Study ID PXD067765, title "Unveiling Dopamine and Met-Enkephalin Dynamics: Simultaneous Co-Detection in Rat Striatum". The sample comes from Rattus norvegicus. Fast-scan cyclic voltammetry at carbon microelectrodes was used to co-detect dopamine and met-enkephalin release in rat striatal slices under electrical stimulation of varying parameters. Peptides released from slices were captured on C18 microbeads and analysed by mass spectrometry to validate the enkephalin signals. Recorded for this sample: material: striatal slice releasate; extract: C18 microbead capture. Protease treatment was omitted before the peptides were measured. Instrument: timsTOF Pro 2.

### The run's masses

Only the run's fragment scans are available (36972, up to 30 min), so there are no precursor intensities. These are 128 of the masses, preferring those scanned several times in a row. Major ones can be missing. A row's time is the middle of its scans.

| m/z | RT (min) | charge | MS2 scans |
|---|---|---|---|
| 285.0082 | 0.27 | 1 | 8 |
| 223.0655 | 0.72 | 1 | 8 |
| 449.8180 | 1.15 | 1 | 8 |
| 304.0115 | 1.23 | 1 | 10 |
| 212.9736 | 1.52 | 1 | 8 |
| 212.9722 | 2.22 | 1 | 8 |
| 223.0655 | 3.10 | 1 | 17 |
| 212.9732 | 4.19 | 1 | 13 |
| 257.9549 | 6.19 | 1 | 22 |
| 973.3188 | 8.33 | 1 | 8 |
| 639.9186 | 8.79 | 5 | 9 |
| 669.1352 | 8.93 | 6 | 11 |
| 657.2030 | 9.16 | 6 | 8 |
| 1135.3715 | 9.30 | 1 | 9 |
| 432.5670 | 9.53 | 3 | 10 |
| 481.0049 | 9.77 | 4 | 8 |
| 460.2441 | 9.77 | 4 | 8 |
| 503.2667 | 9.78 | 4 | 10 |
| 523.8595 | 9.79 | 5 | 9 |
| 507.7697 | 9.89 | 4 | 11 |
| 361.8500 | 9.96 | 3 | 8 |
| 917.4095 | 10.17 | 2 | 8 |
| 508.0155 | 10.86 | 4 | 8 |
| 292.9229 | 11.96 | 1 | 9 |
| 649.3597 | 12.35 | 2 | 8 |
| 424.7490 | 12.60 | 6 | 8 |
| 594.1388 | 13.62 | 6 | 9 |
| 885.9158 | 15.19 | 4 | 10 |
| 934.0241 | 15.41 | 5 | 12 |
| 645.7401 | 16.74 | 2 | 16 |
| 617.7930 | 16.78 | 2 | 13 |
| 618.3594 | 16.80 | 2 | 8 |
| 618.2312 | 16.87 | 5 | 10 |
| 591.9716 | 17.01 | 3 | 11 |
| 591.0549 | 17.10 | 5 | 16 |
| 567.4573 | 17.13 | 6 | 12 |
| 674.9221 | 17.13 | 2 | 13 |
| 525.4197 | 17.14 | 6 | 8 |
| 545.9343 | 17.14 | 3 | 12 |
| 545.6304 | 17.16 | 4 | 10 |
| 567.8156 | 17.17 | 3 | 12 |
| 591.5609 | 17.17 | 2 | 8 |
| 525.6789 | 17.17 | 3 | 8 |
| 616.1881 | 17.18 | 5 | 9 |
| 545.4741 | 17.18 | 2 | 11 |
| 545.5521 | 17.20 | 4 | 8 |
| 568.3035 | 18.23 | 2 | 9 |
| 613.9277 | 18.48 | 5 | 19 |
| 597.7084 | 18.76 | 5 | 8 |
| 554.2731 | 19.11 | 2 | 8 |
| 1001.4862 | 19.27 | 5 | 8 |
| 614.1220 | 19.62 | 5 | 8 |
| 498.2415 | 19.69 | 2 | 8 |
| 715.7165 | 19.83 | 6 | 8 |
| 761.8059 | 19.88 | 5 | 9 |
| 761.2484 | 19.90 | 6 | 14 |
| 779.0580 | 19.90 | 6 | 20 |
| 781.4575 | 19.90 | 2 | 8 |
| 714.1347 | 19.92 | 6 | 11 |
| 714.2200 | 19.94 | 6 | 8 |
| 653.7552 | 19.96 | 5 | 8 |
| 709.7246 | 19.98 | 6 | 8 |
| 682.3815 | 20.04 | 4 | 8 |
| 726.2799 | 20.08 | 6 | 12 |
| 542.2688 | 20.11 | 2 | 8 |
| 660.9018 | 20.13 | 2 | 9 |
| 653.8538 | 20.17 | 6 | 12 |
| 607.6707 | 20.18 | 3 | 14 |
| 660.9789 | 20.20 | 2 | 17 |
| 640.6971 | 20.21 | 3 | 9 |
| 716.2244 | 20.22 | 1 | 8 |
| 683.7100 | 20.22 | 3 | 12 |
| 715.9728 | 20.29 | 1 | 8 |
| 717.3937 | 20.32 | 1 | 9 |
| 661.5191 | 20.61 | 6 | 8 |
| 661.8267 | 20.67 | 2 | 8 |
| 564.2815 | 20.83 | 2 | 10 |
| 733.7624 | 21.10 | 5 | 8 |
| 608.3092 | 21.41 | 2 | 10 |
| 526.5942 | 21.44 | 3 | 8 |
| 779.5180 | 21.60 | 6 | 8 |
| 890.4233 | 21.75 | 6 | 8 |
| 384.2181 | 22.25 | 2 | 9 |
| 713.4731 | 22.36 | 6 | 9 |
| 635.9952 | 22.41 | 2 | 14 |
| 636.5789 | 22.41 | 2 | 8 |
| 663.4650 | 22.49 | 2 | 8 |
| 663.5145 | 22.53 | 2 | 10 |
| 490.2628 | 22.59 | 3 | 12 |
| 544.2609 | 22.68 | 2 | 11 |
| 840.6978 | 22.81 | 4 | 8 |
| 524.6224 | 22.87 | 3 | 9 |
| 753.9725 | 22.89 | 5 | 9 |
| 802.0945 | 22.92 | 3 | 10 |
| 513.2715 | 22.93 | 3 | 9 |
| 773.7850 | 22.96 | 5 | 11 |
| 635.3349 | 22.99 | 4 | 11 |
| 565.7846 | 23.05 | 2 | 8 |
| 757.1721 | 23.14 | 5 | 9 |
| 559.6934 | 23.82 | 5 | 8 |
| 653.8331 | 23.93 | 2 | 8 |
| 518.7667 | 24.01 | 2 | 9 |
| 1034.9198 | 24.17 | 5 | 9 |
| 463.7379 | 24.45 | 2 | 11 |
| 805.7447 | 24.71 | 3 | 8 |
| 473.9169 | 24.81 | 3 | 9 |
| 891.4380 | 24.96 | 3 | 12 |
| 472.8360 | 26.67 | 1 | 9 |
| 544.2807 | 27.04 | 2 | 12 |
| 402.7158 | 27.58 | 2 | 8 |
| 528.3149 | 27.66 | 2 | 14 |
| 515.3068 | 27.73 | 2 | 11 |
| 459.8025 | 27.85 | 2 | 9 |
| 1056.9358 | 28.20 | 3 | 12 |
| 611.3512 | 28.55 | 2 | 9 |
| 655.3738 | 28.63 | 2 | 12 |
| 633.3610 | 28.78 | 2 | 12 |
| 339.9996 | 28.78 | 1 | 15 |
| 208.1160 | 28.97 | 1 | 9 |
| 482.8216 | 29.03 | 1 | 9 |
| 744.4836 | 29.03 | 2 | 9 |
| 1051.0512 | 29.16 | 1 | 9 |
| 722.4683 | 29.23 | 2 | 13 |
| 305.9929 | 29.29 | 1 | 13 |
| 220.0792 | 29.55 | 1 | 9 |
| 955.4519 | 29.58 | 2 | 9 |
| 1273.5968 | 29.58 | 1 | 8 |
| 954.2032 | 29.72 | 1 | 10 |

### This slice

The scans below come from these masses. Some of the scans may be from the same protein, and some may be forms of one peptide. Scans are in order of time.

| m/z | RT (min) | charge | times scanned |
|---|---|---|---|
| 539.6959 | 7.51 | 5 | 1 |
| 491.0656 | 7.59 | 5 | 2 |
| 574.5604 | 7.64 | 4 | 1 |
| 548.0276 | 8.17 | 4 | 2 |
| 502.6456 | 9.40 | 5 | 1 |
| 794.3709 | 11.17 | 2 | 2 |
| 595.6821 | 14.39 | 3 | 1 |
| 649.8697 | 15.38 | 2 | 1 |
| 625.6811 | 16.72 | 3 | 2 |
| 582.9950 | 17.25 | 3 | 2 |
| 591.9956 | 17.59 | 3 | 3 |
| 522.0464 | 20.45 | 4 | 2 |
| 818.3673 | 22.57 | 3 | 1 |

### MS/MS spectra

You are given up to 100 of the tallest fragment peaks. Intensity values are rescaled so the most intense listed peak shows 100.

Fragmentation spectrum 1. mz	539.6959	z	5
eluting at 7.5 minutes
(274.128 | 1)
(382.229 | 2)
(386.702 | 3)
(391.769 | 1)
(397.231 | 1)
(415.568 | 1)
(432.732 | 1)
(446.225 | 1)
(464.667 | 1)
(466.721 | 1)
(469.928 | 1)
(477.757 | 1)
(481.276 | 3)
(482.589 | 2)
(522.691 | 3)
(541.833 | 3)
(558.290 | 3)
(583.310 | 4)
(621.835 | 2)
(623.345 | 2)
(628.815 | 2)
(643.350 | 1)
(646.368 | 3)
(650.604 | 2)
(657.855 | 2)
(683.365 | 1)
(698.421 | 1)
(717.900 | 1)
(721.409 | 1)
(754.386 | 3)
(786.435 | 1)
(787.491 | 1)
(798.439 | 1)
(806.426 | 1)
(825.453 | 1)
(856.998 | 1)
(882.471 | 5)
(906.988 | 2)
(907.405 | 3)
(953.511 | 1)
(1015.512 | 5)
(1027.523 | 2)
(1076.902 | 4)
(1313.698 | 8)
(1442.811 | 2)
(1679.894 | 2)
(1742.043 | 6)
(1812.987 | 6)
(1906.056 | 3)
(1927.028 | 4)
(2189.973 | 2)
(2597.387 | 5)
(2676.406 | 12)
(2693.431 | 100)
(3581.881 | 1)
Top candidate: PKRKAEGDAKGDKAKVKDEPQRRS
Est. probability: 0.90
Protein: Non-histone chromosomal protein HMG-17 (ENSRNOG00000068549, A0A8I6AC51)
Identified fragments:
643.350 y5
386.702 y6++
1015.512 y8
621.835 y10++
1313.698 y11
721.409 y12++
481.276 y12+++
1812.987 y16
906.988 y16++
2597.387 y23
882.471 b8
953.511 b9
1679.894 b16
754.386 y6-H2O
798.439 y14-H2O++
432.732 b8-H2O++
717.900 b14-H2O++
1906.056 b18-NH3

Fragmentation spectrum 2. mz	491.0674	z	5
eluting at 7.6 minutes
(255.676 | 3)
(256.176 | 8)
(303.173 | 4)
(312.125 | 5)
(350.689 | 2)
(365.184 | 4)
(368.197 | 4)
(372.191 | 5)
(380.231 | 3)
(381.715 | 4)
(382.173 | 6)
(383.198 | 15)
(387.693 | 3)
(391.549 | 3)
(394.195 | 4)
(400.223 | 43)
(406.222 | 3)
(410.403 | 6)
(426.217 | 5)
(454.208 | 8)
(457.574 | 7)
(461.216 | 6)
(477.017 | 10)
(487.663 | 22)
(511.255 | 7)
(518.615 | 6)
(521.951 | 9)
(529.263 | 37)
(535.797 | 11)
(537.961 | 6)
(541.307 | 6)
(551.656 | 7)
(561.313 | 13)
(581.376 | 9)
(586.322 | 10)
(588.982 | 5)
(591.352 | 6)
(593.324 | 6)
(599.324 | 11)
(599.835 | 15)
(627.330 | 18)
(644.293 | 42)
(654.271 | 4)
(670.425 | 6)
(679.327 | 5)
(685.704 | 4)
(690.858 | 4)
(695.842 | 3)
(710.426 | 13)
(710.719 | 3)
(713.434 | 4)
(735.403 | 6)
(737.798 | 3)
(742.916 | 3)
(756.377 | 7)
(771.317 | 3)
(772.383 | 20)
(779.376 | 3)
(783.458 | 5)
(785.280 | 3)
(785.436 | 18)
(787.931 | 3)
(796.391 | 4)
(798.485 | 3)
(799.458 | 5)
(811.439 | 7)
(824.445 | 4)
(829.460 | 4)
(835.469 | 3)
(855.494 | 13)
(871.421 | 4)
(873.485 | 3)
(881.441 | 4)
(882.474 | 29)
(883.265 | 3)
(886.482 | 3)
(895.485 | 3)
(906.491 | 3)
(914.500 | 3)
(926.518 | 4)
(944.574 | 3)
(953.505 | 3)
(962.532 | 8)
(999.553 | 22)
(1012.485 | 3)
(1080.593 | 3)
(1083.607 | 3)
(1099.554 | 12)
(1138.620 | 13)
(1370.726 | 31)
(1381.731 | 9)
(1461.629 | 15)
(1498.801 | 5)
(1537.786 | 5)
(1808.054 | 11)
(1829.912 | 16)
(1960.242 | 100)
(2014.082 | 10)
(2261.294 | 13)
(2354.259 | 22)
Against scan 1, this peptide measures about 243.14 Da lighter. The peaks in common include that scan's b8 and b9. Shifted by that mass, divided by the ion's charge: that scan's y8 to 772.383 (y6 here), y12++ to 599.835 (y10++ here), y23 to 2354.259 (y21 here).
Top candidate: PKRKAEGDAKGDKAKVKDEPQR
Est. probability: 0.99
Protein: Non-histone chromosomal protein HMG-17 (ENSRNOG00000068549, A0A8I6AC51)
Identified fragments:
303.173 y2
400.223 y3
529.263 y4
644.293 y5
772.383 y6
871.421 y7
999.553 y8
535.797 y9++
599.835 y10++
1370.726 y12
457.574 y12+++
1498.801 y13
785.436 y14++
2354.259 y21
255.676 b4++
581.376 b5
710.426 b6
882.474 b8
953.505 b9
541.307 b10++
1138.620 b11
627.330 b12++
1381.731 b13
1808.054 b17
383.198 y3-NH3
511.255 y4-H2O
561.313 b11-NH3++
895.485 b17-H2O++
487.663 prec-NH3^5

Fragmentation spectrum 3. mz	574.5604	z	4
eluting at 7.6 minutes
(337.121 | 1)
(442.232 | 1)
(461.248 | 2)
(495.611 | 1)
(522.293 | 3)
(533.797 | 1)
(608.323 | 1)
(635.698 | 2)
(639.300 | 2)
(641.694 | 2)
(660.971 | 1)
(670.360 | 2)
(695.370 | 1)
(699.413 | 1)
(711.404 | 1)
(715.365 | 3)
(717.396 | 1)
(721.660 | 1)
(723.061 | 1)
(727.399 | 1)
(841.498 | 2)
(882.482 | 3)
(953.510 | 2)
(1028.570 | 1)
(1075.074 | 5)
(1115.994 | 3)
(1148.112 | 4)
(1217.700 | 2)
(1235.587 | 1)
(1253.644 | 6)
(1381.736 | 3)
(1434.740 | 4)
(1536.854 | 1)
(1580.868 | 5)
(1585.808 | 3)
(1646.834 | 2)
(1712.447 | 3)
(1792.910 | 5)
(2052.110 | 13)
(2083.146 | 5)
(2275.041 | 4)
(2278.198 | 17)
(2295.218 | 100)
Compared with scan 2, the neutral mass is about 156.09 Da lighter. Shared peaks include scan 2's b8, b9 and b13.
Top candidate: PKRKAEGDAKGDKAKVKDEPQ
Est. probability: 0.90
Protein: Non-histone chromosomal protein HMG-17 (ENSRNOG00000068549, A0A8I6AC51)
Identified fragments:
715.365 y6
1585.808 y15
882.482 b8
953.510 b9
1253.644 b12
1381.736 b13
461.248 b13+++
1580.868 b15
641.694 b18+++
2052.110 b19
1075.074 b20++
1434.740 b14-H2O
1148.112 prec++
2295.218 prec

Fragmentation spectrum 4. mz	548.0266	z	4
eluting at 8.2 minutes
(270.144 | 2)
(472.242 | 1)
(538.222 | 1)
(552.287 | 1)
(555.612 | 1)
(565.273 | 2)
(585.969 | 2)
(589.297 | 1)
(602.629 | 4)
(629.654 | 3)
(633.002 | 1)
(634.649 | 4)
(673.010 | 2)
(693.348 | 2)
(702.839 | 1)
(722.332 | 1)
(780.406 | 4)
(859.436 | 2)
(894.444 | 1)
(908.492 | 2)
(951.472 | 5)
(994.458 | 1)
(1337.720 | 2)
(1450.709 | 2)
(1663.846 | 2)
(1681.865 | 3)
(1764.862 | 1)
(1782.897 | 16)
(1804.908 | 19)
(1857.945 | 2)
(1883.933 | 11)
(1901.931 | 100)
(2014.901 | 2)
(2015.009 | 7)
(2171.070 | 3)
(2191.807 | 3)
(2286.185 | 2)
Top candidate: SSLPSENHKETAKSKSKETT
Est. probability: 0.90
Protein: Mitochondrial import receptor subunit TOM34 (Tomm34, Q3KRD5)
Identified fragments:
565.273 y5
693.348 y6
780.406 y7
908.492 y8
1337.720 y12
859.436 y15++
1804.908 y16
1901.931 y17
951.472 y17++
634.649 y17+++
2015.009 y18
472.242 b5
894.444 y16-NH3++
1883.933 y17-H2O
270.144 b3-H2O

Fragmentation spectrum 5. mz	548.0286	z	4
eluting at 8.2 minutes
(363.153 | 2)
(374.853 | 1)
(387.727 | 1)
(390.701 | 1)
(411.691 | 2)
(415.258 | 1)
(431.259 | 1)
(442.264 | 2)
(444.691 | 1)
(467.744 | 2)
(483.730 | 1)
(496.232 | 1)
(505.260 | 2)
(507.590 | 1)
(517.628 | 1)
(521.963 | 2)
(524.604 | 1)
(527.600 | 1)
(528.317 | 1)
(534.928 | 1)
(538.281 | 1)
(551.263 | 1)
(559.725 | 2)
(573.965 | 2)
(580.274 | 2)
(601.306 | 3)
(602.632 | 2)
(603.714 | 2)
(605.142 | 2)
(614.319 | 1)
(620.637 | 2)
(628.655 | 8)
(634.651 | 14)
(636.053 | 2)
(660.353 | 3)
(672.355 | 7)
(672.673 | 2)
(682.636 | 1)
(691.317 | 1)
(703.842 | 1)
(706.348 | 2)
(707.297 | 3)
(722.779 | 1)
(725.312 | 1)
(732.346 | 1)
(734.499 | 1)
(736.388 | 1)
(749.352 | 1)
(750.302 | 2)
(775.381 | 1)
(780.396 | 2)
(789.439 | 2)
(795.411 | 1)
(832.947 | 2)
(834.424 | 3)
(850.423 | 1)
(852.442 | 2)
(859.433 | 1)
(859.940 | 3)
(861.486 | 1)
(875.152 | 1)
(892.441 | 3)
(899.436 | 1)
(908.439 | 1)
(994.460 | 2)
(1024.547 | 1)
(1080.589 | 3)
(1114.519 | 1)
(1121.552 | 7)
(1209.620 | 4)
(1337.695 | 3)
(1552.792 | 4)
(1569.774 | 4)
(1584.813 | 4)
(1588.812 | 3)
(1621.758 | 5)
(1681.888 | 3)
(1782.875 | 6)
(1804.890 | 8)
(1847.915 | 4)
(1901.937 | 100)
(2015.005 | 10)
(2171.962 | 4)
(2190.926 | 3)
The same precursor as scan 4 and at about the same time. The peaks in common include scan 4's y7, y12, y15++, y16, y17, y17+++ and y18.
Top candidate: SSLPSENHKETAKSKSKETT
Est. probability: 0.90
Protein: Mitochondrial import receptor subunit TOM34 (Tomm34, Q3KRD5)
Identified fragments:
780.396 y7
390.701 y7++
1080.589 y10
1209.620 y11
1337.695 y12
1588.812 y14
859.433 y15++
1804.890 y16
1901.937 y17
634.651 y17+++
2015.005 y18
672.355 y18+++
660.353 y12-H2O++
850.423 y15-H2O++
415.258 int. AKSK
431.259 int. KSKS

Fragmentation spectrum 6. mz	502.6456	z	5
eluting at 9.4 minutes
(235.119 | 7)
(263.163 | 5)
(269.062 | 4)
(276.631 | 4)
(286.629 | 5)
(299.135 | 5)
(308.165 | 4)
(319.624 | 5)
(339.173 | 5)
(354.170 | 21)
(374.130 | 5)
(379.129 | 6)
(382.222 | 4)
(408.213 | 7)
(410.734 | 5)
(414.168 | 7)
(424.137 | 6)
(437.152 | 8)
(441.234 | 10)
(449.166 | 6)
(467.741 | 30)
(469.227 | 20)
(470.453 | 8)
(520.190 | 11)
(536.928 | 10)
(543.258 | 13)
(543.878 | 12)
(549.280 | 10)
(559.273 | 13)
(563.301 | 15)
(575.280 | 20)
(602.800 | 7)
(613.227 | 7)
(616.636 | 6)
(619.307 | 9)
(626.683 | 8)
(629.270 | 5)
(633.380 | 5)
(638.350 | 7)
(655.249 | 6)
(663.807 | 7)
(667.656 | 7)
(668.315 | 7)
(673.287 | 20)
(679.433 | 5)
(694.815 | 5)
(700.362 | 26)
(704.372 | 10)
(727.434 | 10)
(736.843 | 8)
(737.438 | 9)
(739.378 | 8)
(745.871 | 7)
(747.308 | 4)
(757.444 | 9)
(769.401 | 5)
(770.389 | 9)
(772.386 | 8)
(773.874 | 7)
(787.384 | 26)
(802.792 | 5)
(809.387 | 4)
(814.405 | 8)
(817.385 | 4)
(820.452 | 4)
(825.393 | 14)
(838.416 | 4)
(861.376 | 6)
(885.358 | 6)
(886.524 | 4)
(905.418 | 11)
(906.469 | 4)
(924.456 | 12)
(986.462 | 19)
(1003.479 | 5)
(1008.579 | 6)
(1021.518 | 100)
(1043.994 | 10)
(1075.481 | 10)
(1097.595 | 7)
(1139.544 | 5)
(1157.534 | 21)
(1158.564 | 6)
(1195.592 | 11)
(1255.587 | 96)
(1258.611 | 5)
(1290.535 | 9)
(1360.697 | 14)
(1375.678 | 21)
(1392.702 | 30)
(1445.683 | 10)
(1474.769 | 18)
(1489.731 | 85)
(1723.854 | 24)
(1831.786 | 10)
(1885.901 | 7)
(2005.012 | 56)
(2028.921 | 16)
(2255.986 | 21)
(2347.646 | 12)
Top candidate: TGGQNNTLPHPHPHPHSHSTTRV
Est. probability: 0.99
Protein: Neuroligin-1 (Nlgn1, Q62765)
Identified fragments:
563.301 y5
700.362 y6
787.384 y7
924.456 y8
1021.518 y9
1158.564 y10
1255.587 y11
1392.702 y12
1489.731 y13
1723.854 y15
575.280 y15+++
673.287 b7
559.273 b11++
905.418 b17++
769.401 y7-H2O
770.389 y7-NH3
906.469 y8-H2O
1375.678 y12-NH3
736.843 y13-NH3++
1195.592 y22-H2O++
655.249 b7-H2O
1003.479 b10-NH3
619.307 b12-NH3++
235.119 int. PH
414.168 int. GQNN
469.227 int. PHPH

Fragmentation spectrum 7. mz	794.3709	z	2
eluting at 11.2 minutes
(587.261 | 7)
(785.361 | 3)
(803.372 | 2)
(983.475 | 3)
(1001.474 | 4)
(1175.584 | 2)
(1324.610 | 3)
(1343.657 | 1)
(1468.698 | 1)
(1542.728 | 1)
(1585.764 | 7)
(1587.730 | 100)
Top candidate: PGEEPRHPTPPESGT
Est. probability: 0.90
Protein: Protein phosphatase 1 regulatory subunit 1B (Ppp1r1b, Q6J4I0)
Identified fragments:
587.261 y6
785.361 y8
1175.584 y11
803.372 b7
1001.474 b9
1324.610 b12
983.475 b9-H2O
1587.730 prec

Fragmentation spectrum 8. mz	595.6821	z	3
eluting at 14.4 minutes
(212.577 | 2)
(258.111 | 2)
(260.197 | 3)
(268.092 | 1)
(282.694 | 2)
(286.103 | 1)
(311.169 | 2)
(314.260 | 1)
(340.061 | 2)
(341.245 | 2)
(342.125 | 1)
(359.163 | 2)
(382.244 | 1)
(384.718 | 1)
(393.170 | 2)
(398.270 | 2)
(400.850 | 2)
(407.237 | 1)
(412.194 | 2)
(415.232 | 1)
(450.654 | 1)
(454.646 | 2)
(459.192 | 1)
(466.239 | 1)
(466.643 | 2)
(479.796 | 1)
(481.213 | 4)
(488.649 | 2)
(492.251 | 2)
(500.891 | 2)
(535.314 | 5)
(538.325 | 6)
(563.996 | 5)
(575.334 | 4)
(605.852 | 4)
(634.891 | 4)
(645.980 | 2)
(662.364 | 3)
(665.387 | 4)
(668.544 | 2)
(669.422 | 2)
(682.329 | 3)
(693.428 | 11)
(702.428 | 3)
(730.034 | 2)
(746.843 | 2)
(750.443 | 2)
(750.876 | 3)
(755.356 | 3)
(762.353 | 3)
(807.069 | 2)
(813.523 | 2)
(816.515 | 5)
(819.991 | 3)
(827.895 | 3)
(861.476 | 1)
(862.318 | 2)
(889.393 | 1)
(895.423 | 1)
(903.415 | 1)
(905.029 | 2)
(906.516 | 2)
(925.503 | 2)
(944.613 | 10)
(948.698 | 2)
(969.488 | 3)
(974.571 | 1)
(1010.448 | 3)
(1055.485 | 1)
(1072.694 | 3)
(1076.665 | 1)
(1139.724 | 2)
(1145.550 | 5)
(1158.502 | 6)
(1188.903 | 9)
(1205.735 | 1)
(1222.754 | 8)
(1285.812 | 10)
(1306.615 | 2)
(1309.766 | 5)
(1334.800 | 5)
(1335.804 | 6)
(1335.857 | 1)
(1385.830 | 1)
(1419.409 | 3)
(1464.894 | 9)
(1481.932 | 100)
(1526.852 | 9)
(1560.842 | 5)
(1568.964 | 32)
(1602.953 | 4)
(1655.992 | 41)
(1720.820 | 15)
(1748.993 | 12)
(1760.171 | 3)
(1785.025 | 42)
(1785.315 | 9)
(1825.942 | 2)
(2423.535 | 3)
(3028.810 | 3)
Top candidate: (ac)-SSSPVNVKKLKVSELK
Est. probability: 0.99
Protein: Heterogeneous nuclear ribonucleoprotein U (Hnrnpu, Q6IMY8)
Identified fragments:
260.197 y2
575.334 y5
816.515 y7
944.613 y8
1072.694 y9
1285.812 y11
1481.932 y13
1568.964 y14
1655.992 y15
605.852 b11++
1309.766 b12
819.991 b15++
634.891 y11-NH3++
1464.894 y13-NH3
286.103 b3-H2O
1785.025 prec
311.169 int. PVN
538.325 int. PVNVK

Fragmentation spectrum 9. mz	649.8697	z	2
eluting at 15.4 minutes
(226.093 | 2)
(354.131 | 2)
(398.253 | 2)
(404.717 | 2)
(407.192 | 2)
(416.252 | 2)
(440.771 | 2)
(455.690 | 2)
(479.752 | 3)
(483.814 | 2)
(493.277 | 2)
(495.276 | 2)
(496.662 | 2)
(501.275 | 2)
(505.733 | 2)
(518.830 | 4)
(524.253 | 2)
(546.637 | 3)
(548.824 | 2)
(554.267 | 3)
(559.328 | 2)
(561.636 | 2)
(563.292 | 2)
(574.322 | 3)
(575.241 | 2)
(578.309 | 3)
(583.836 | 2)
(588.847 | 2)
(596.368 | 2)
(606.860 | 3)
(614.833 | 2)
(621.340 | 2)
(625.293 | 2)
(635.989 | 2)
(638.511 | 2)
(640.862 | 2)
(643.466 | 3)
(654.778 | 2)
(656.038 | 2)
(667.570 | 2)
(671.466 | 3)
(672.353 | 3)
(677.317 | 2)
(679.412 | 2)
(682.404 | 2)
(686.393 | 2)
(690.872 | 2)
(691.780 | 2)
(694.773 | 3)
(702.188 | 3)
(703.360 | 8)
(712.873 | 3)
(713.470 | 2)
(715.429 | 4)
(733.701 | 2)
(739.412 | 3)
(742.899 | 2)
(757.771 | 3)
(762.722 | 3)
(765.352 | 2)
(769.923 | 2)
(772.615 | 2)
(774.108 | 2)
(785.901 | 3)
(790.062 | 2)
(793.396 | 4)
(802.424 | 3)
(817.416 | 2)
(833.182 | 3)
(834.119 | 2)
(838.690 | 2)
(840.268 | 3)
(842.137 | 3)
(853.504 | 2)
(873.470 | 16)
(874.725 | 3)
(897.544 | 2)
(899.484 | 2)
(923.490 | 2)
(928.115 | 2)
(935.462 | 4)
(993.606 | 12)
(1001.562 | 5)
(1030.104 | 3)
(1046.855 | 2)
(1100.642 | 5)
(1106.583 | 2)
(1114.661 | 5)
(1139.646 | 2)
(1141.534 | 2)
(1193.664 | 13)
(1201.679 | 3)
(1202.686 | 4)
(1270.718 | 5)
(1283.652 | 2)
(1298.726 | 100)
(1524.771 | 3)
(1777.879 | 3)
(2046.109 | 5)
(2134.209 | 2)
Top candidate: PSLKAVQRIAES
Est. probability: 0.99
Protein: Protein phosphatase 1 regulatory subunit 1B (Ppp1r1b, Q6J4I0)
Identified fragments:
703.360 y6
802.424 y7
873.470 y8
1001.562 y9
501.275 y9++
1114.661 y10
1201.679 y11
596.368 b6
440.771 b8++
993.606 b9
1193.664 b11
548.824 y10-H2O++
588.847 b11-NH3++
640.862 prec-H2O++
1298.726 prec
1202.686 y11 13C

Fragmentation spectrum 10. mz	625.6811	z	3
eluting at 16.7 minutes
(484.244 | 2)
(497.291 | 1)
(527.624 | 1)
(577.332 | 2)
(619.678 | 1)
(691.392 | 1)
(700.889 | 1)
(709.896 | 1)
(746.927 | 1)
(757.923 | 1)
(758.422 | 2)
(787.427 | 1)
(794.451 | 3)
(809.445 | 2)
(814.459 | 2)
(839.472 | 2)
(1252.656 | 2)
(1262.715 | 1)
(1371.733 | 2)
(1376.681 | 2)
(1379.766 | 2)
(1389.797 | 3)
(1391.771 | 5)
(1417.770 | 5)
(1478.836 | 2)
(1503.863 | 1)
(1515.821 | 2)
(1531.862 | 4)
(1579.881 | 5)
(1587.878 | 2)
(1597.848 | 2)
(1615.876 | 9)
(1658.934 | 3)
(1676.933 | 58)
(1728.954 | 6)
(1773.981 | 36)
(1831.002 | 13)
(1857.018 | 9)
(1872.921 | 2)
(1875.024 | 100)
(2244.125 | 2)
Top candidate: TPPSLKAVQRIAESHLQ
Est. probability: 0.99
Protein: Protein phosphatase 1 regulatory subunit 1B (Ppp1r1b, Q6J4I0)
Identified fragments:
484.244 y4
1379.766 y12
746.927 y13++
1579.881 y14
1676.933 y15
1773.981 y16
1391.771 b13
1478.836 b14
1615.876 b15
1728.954 b16
1658.934 y15-H2O
1597.848 b15-H2O
1587.878 a15
619.678 prec-H2O+++
1875.024 prec

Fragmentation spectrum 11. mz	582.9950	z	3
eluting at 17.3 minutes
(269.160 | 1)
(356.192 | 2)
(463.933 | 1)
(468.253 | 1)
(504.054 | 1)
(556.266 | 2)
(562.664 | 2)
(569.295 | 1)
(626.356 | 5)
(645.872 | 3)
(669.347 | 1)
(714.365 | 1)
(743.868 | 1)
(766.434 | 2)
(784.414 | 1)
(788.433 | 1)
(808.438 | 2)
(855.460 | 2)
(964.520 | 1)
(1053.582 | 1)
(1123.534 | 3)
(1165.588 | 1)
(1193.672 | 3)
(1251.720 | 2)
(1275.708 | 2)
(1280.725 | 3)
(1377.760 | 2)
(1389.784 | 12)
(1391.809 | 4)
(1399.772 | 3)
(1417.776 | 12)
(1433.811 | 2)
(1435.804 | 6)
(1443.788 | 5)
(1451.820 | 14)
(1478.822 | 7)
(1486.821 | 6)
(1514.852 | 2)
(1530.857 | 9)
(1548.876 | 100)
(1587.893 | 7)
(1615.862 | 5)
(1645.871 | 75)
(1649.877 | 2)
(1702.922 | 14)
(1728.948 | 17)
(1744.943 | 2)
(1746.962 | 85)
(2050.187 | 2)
Compared with scan 10, this peptide measures about 128.06 Da lighter. The peaks in common include that scan's b14 and b15. Shifted by that mass: scan 10's y4 to 356.192 (y3 here), y12 to 1251.720 (y11 here), y14 to 1451.820 (y13 here), y15 to 1548.876 (y14 here).
Top candidate: TPPSLKAVQRIAESHL
Est. probability: 0.99
Protein: Protein phosphatase 1 regulatory subunit 1B (Ppp1r1b, Q6J4I0)
Identified fragments:
269.160 y2
356.192 y3
556.266 y5
669.347 y6
1251.720 y11
626.356 y11++
1451.820 y13
1548.876 y14
1391.809 b13
1478.822 b14
1615.862 b15
808.438 b15++
468.253 y8-H2O++
1433.811 y13-H2O
1530.857 y14-H2O
766.434 y14-NH3++
1587.893 a15
1746.962 prec

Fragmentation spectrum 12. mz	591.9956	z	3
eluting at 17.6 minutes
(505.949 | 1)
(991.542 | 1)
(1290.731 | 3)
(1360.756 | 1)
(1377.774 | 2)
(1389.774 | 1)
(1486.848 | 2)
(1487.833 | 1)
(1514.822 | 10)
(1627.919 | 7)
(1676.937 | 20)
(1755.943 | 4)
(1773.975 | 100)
Against scan 10, this peptide measures about 101.06 Da lighter. Recurring here: that scan's y15. Moved by the same mass: that scan's b13 to 1290.731 (b12 here), b14 to 1377.774 (b13 here), b15 to 1514.822 (b14 here), b16 to 1627.919 (b15 here).
Top candidate: PPSLKAVQRIAESHLQ
Est. probability: 0.90
Protein: Protein phosphatase 1 regulatory subunit 1B (Ppp1r1b, Q6J4I0)
Identified fragments:
1676.937 y15
1290.731 b12
1377.774 b13
1514.822 b14
1627.919 b15
1360.756 b13-NH3
1486.848 a14
1773.975 prec
1487.833 a14 13C

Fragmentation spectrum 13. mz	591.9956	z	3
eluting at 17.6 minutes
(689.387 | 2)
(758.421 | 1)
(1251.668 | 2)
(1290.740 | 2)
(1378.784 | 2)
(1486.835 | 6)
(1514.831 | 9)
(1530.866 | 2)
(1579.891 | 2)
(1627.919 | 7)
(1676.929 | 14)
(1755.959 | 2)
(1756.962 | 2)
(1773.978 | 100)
The same precursor as scan 12 and at about the same time. Shared peaks include scan 12's b12, b14, b15 and y15.
Top candidate: PPSLKAVQRIAESHLQ
Est. probability: 0.90
Protein: Protein phosphatase 1 regulatory subunit 1B (Ppp1r1b, Q6J4I0)
Identified fragments:
1251.668 y11
1579.891 y14
1676.929 y15
1290.740 b12
689.387 b13++
1514.831 b14
1627.919 b15
1486.835 a14
1773.978 prec

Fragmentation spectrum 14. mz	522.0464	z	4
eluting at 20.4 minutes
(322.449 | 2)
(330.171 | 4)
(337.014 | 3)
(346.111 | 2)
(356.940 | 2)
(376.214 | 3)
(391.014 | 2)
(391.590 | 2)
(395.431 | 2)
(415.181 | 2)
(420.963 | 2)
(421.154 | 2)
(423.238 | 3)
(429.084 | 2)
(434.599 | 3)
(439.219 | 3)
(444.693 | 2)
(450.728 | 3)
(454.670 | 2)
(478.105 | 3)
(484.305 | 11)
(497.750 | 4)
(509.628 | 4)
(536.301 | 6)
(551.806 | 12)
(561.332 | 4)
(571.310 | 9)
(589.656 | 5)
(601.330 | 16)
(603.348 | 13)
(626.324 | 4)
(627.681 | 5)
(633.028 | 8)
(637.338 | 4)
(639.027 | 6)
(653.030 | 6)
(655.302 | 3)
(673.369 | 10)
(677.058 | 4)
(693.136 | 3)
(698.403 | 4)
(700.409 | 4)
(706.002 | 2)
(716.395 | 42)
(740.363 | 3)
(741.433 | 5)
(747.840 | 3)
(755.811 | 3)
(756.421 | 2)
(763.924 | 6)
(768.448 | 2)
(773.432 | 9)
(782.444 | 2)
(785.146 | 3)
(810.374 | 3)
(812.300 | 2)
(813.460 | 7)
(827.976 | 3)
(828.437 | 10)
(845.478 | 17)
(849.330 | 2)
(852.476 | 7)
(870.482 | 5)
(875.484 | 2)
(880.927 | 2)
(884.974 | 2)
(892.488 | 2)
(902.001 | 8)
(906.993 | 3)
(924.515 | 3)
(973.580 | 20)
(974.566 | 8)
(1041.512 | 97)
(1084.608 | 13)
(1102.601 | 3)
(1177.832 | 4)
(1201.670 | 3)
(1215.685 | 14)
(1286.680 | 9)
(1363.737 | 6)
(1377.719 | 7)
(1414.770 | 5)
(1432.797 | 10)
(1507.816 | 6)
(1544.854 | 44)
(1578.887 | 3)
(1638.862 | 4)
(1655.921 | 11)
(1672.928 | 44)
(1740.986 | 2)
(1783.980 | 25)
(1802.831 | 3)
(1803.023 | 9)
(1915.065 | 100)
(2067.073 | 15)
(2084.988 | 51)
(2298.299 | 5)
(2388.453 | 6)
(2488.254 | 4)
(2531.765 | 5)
Top candidate: GILEKISEIEKEIARTQK
Est. probability: 0.99
Protein: Developmentally-regulated GTP-binding protein 2 (Drg2, A6HF46)
Identified fragments:
376.214 y3
603.348 y5
845.478 y7
423.238 y7++
973.580 y8
1102.601 y9
551.806 y9++
1215.685 y10
716.395 y12++
1544.854 y13
1672.928 y14
601.330 y15+++
1915.065 y16
639.027 y16+++
741.433 b7
870.482 b8
828.437 y7-NH3
1084.608 y9-H2O
763.924 y13-H2O++
1655.921 y14-NH3
827.976 y14-H2O++
1783.980 y15-H2O
892.488 y15-H2O++
852.476 b8-H2O
484.305 int. ILEK

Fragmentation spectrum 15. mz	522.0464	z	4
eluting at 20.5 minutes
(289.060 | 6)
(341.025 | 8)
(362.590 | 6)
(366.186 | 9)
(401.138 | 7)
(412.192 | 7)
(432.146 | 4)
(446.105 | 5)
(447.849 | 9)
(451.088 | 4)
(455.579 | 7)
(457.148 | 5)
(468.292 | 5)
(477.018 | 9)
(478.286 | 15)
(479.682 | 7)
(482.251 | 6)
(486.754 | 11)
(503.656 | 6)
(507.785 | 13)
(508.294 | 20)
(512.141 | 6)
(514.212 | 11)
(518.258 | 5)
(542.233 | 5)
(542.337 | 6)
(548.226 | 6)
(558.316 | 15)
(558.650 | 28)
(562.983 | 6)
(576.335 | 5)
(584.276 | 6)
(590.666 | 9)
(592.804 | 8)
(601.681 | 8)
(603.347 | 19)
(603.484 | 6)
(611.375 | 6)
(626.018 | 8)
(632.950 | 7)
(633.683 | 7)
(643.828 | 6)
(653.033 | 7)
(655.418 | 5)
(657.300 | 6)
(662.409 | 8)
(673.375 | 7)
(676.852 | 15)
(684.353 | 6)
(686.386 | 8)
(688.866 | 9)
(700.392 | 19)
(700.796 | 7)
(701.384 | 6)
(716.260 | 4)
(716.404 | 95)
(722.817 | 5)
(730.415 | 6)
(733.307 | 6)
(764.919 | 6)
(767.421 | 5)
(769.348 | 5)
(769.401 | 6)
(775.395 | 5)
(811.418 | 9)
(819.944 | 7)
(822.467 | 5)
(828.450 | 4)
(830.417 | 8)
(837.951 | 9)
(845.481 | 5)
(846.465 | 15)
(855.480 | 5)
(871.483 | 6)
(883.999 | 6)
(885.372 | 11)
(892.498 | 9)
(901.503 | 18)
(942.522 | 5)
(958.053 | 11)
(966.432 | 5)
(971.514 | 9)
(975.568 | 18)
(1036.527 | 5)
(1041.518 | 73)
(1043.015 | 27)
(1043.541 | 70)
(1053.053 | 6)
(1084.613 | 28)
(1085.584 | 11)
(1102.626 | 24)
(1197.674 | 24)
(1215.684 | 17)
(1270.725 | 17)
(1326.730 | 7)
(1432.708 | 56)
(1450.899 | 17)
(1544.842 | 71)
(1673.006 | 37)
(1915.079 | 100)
Same precursor as scan 14 and at about the same time. The peaks in common include scan 14's y5, y7, y9, y10, y12++, y13 and y16.
Top candidate: GILEKISEIEKEIARTQK
Est. probability: 0.99
Protein: Developmentally-regulated GTP-binding protein 2 (Drg2, A6HF46)
Identified fragments:
603.347 y5
845.481 y7
1102.626 y9
1215.684 y10
716.404 y12++
1544.842 y13
1673.006 y14
558.316 y14+++
901.503 y15++
1915.079 y16
958.053 y16++
855.480 b15++
828.450 y7-NH3
478.286 y8-H2O++
1084.613 y9-H2O
1085.584 y9-NH3
1197.674 y10-H2O
1326.730 y11-H2O
892.498 y15-H2O++
676.852 b12-NH3++
846.465 b15-H2O++
558.650 y14+++ 13C

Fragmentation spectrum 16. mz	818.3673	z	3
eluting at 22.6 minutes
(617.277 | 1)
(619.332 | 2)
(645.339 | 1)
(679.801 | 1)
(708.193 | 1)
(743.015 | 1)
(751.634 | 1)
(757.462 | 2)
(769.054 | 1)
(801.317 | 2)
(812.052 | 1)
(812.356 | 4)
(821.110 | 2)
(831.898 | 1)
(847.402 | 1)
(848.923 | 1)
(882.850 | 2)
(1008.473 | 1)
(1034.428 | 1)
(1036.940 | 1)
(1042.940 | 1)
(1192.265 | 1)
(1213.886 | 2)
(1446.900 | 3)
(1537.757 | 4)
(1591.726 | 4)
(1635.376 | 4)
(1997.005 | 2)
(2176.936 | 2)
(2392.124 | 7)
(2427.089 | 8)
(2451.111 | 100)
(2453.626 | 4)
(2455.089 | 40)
Top candidate: unknown

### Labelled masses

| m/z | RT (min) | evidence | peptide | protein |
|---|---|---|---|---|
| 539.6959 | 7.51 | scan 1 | PKRKAEGDAKGDKAKVKDEPQRRS | Non-histone chromosomal protein HMG-17 (A0A8I6AC51) |
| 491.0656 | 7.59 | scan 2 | PKRKAEGDAKGDKAKVKDEPQR | Non-histone chromosomal protein HMG-17 (A0A8I6AC51) |
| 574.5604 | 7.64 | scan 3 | PKRKAEGDAKGDKAKVKDEPQ | Non-histone chromosomal protein HMG-17 (A0A8I6AC51) |
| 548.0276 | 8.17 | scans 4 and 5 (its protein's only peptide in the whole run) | SSLPSENHKETAKSKSKETT | Tomm34 (rests on one peptide) |
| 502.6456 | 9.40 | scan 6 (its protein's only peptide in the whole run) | TGGQNNTLPHPHPHPHSHSTTRV | Nlgn1 (rests on one peptide) |
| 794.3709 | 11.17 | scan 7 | PGEEPRHPTPPESGT | Ppp1r1b |
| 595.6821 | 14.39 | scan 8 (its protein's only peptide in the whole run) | (ac)-SSSPVNVKKLKVSELK | Hnrnpu (rests on one peptide) |
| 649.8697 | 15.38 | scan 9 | PSLKAVQRIAES | Ppp1r1b |
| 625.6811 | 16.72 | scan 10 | TPPSLKAVQRIAESHLQ | Ppp1r1b |
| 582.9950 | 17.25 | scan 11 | TPPSLKAVQRIAESHL | Ppp1r1b |
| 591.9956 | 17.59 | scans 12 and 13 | PPSLKAVQRIAESHLQ | Ppp1r1b |
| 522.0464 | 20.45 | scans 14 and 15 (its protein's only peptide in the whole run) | GILEKISEIEKEIARTQK | Drg2 (rests on one peptide) |
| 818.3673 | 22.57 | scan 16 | unassigned | - |

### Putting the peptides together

- Scans 1, 2 and 3: 3 peptides of Non-histone chromosomal protein HMG-17 (ENSRNOG00000068549, A0A8I6AC51). These scans cover residues 2-25 of its 90 residues.
- Scans 7, 9, 10, 11, 12 and 13: 5 peptides of Protein phosphatase 1 regulatory subunit 1B (Ppp1r1b, Q6J4I0). These scans cover residues 75-91 and 191-205 of its 205 residues.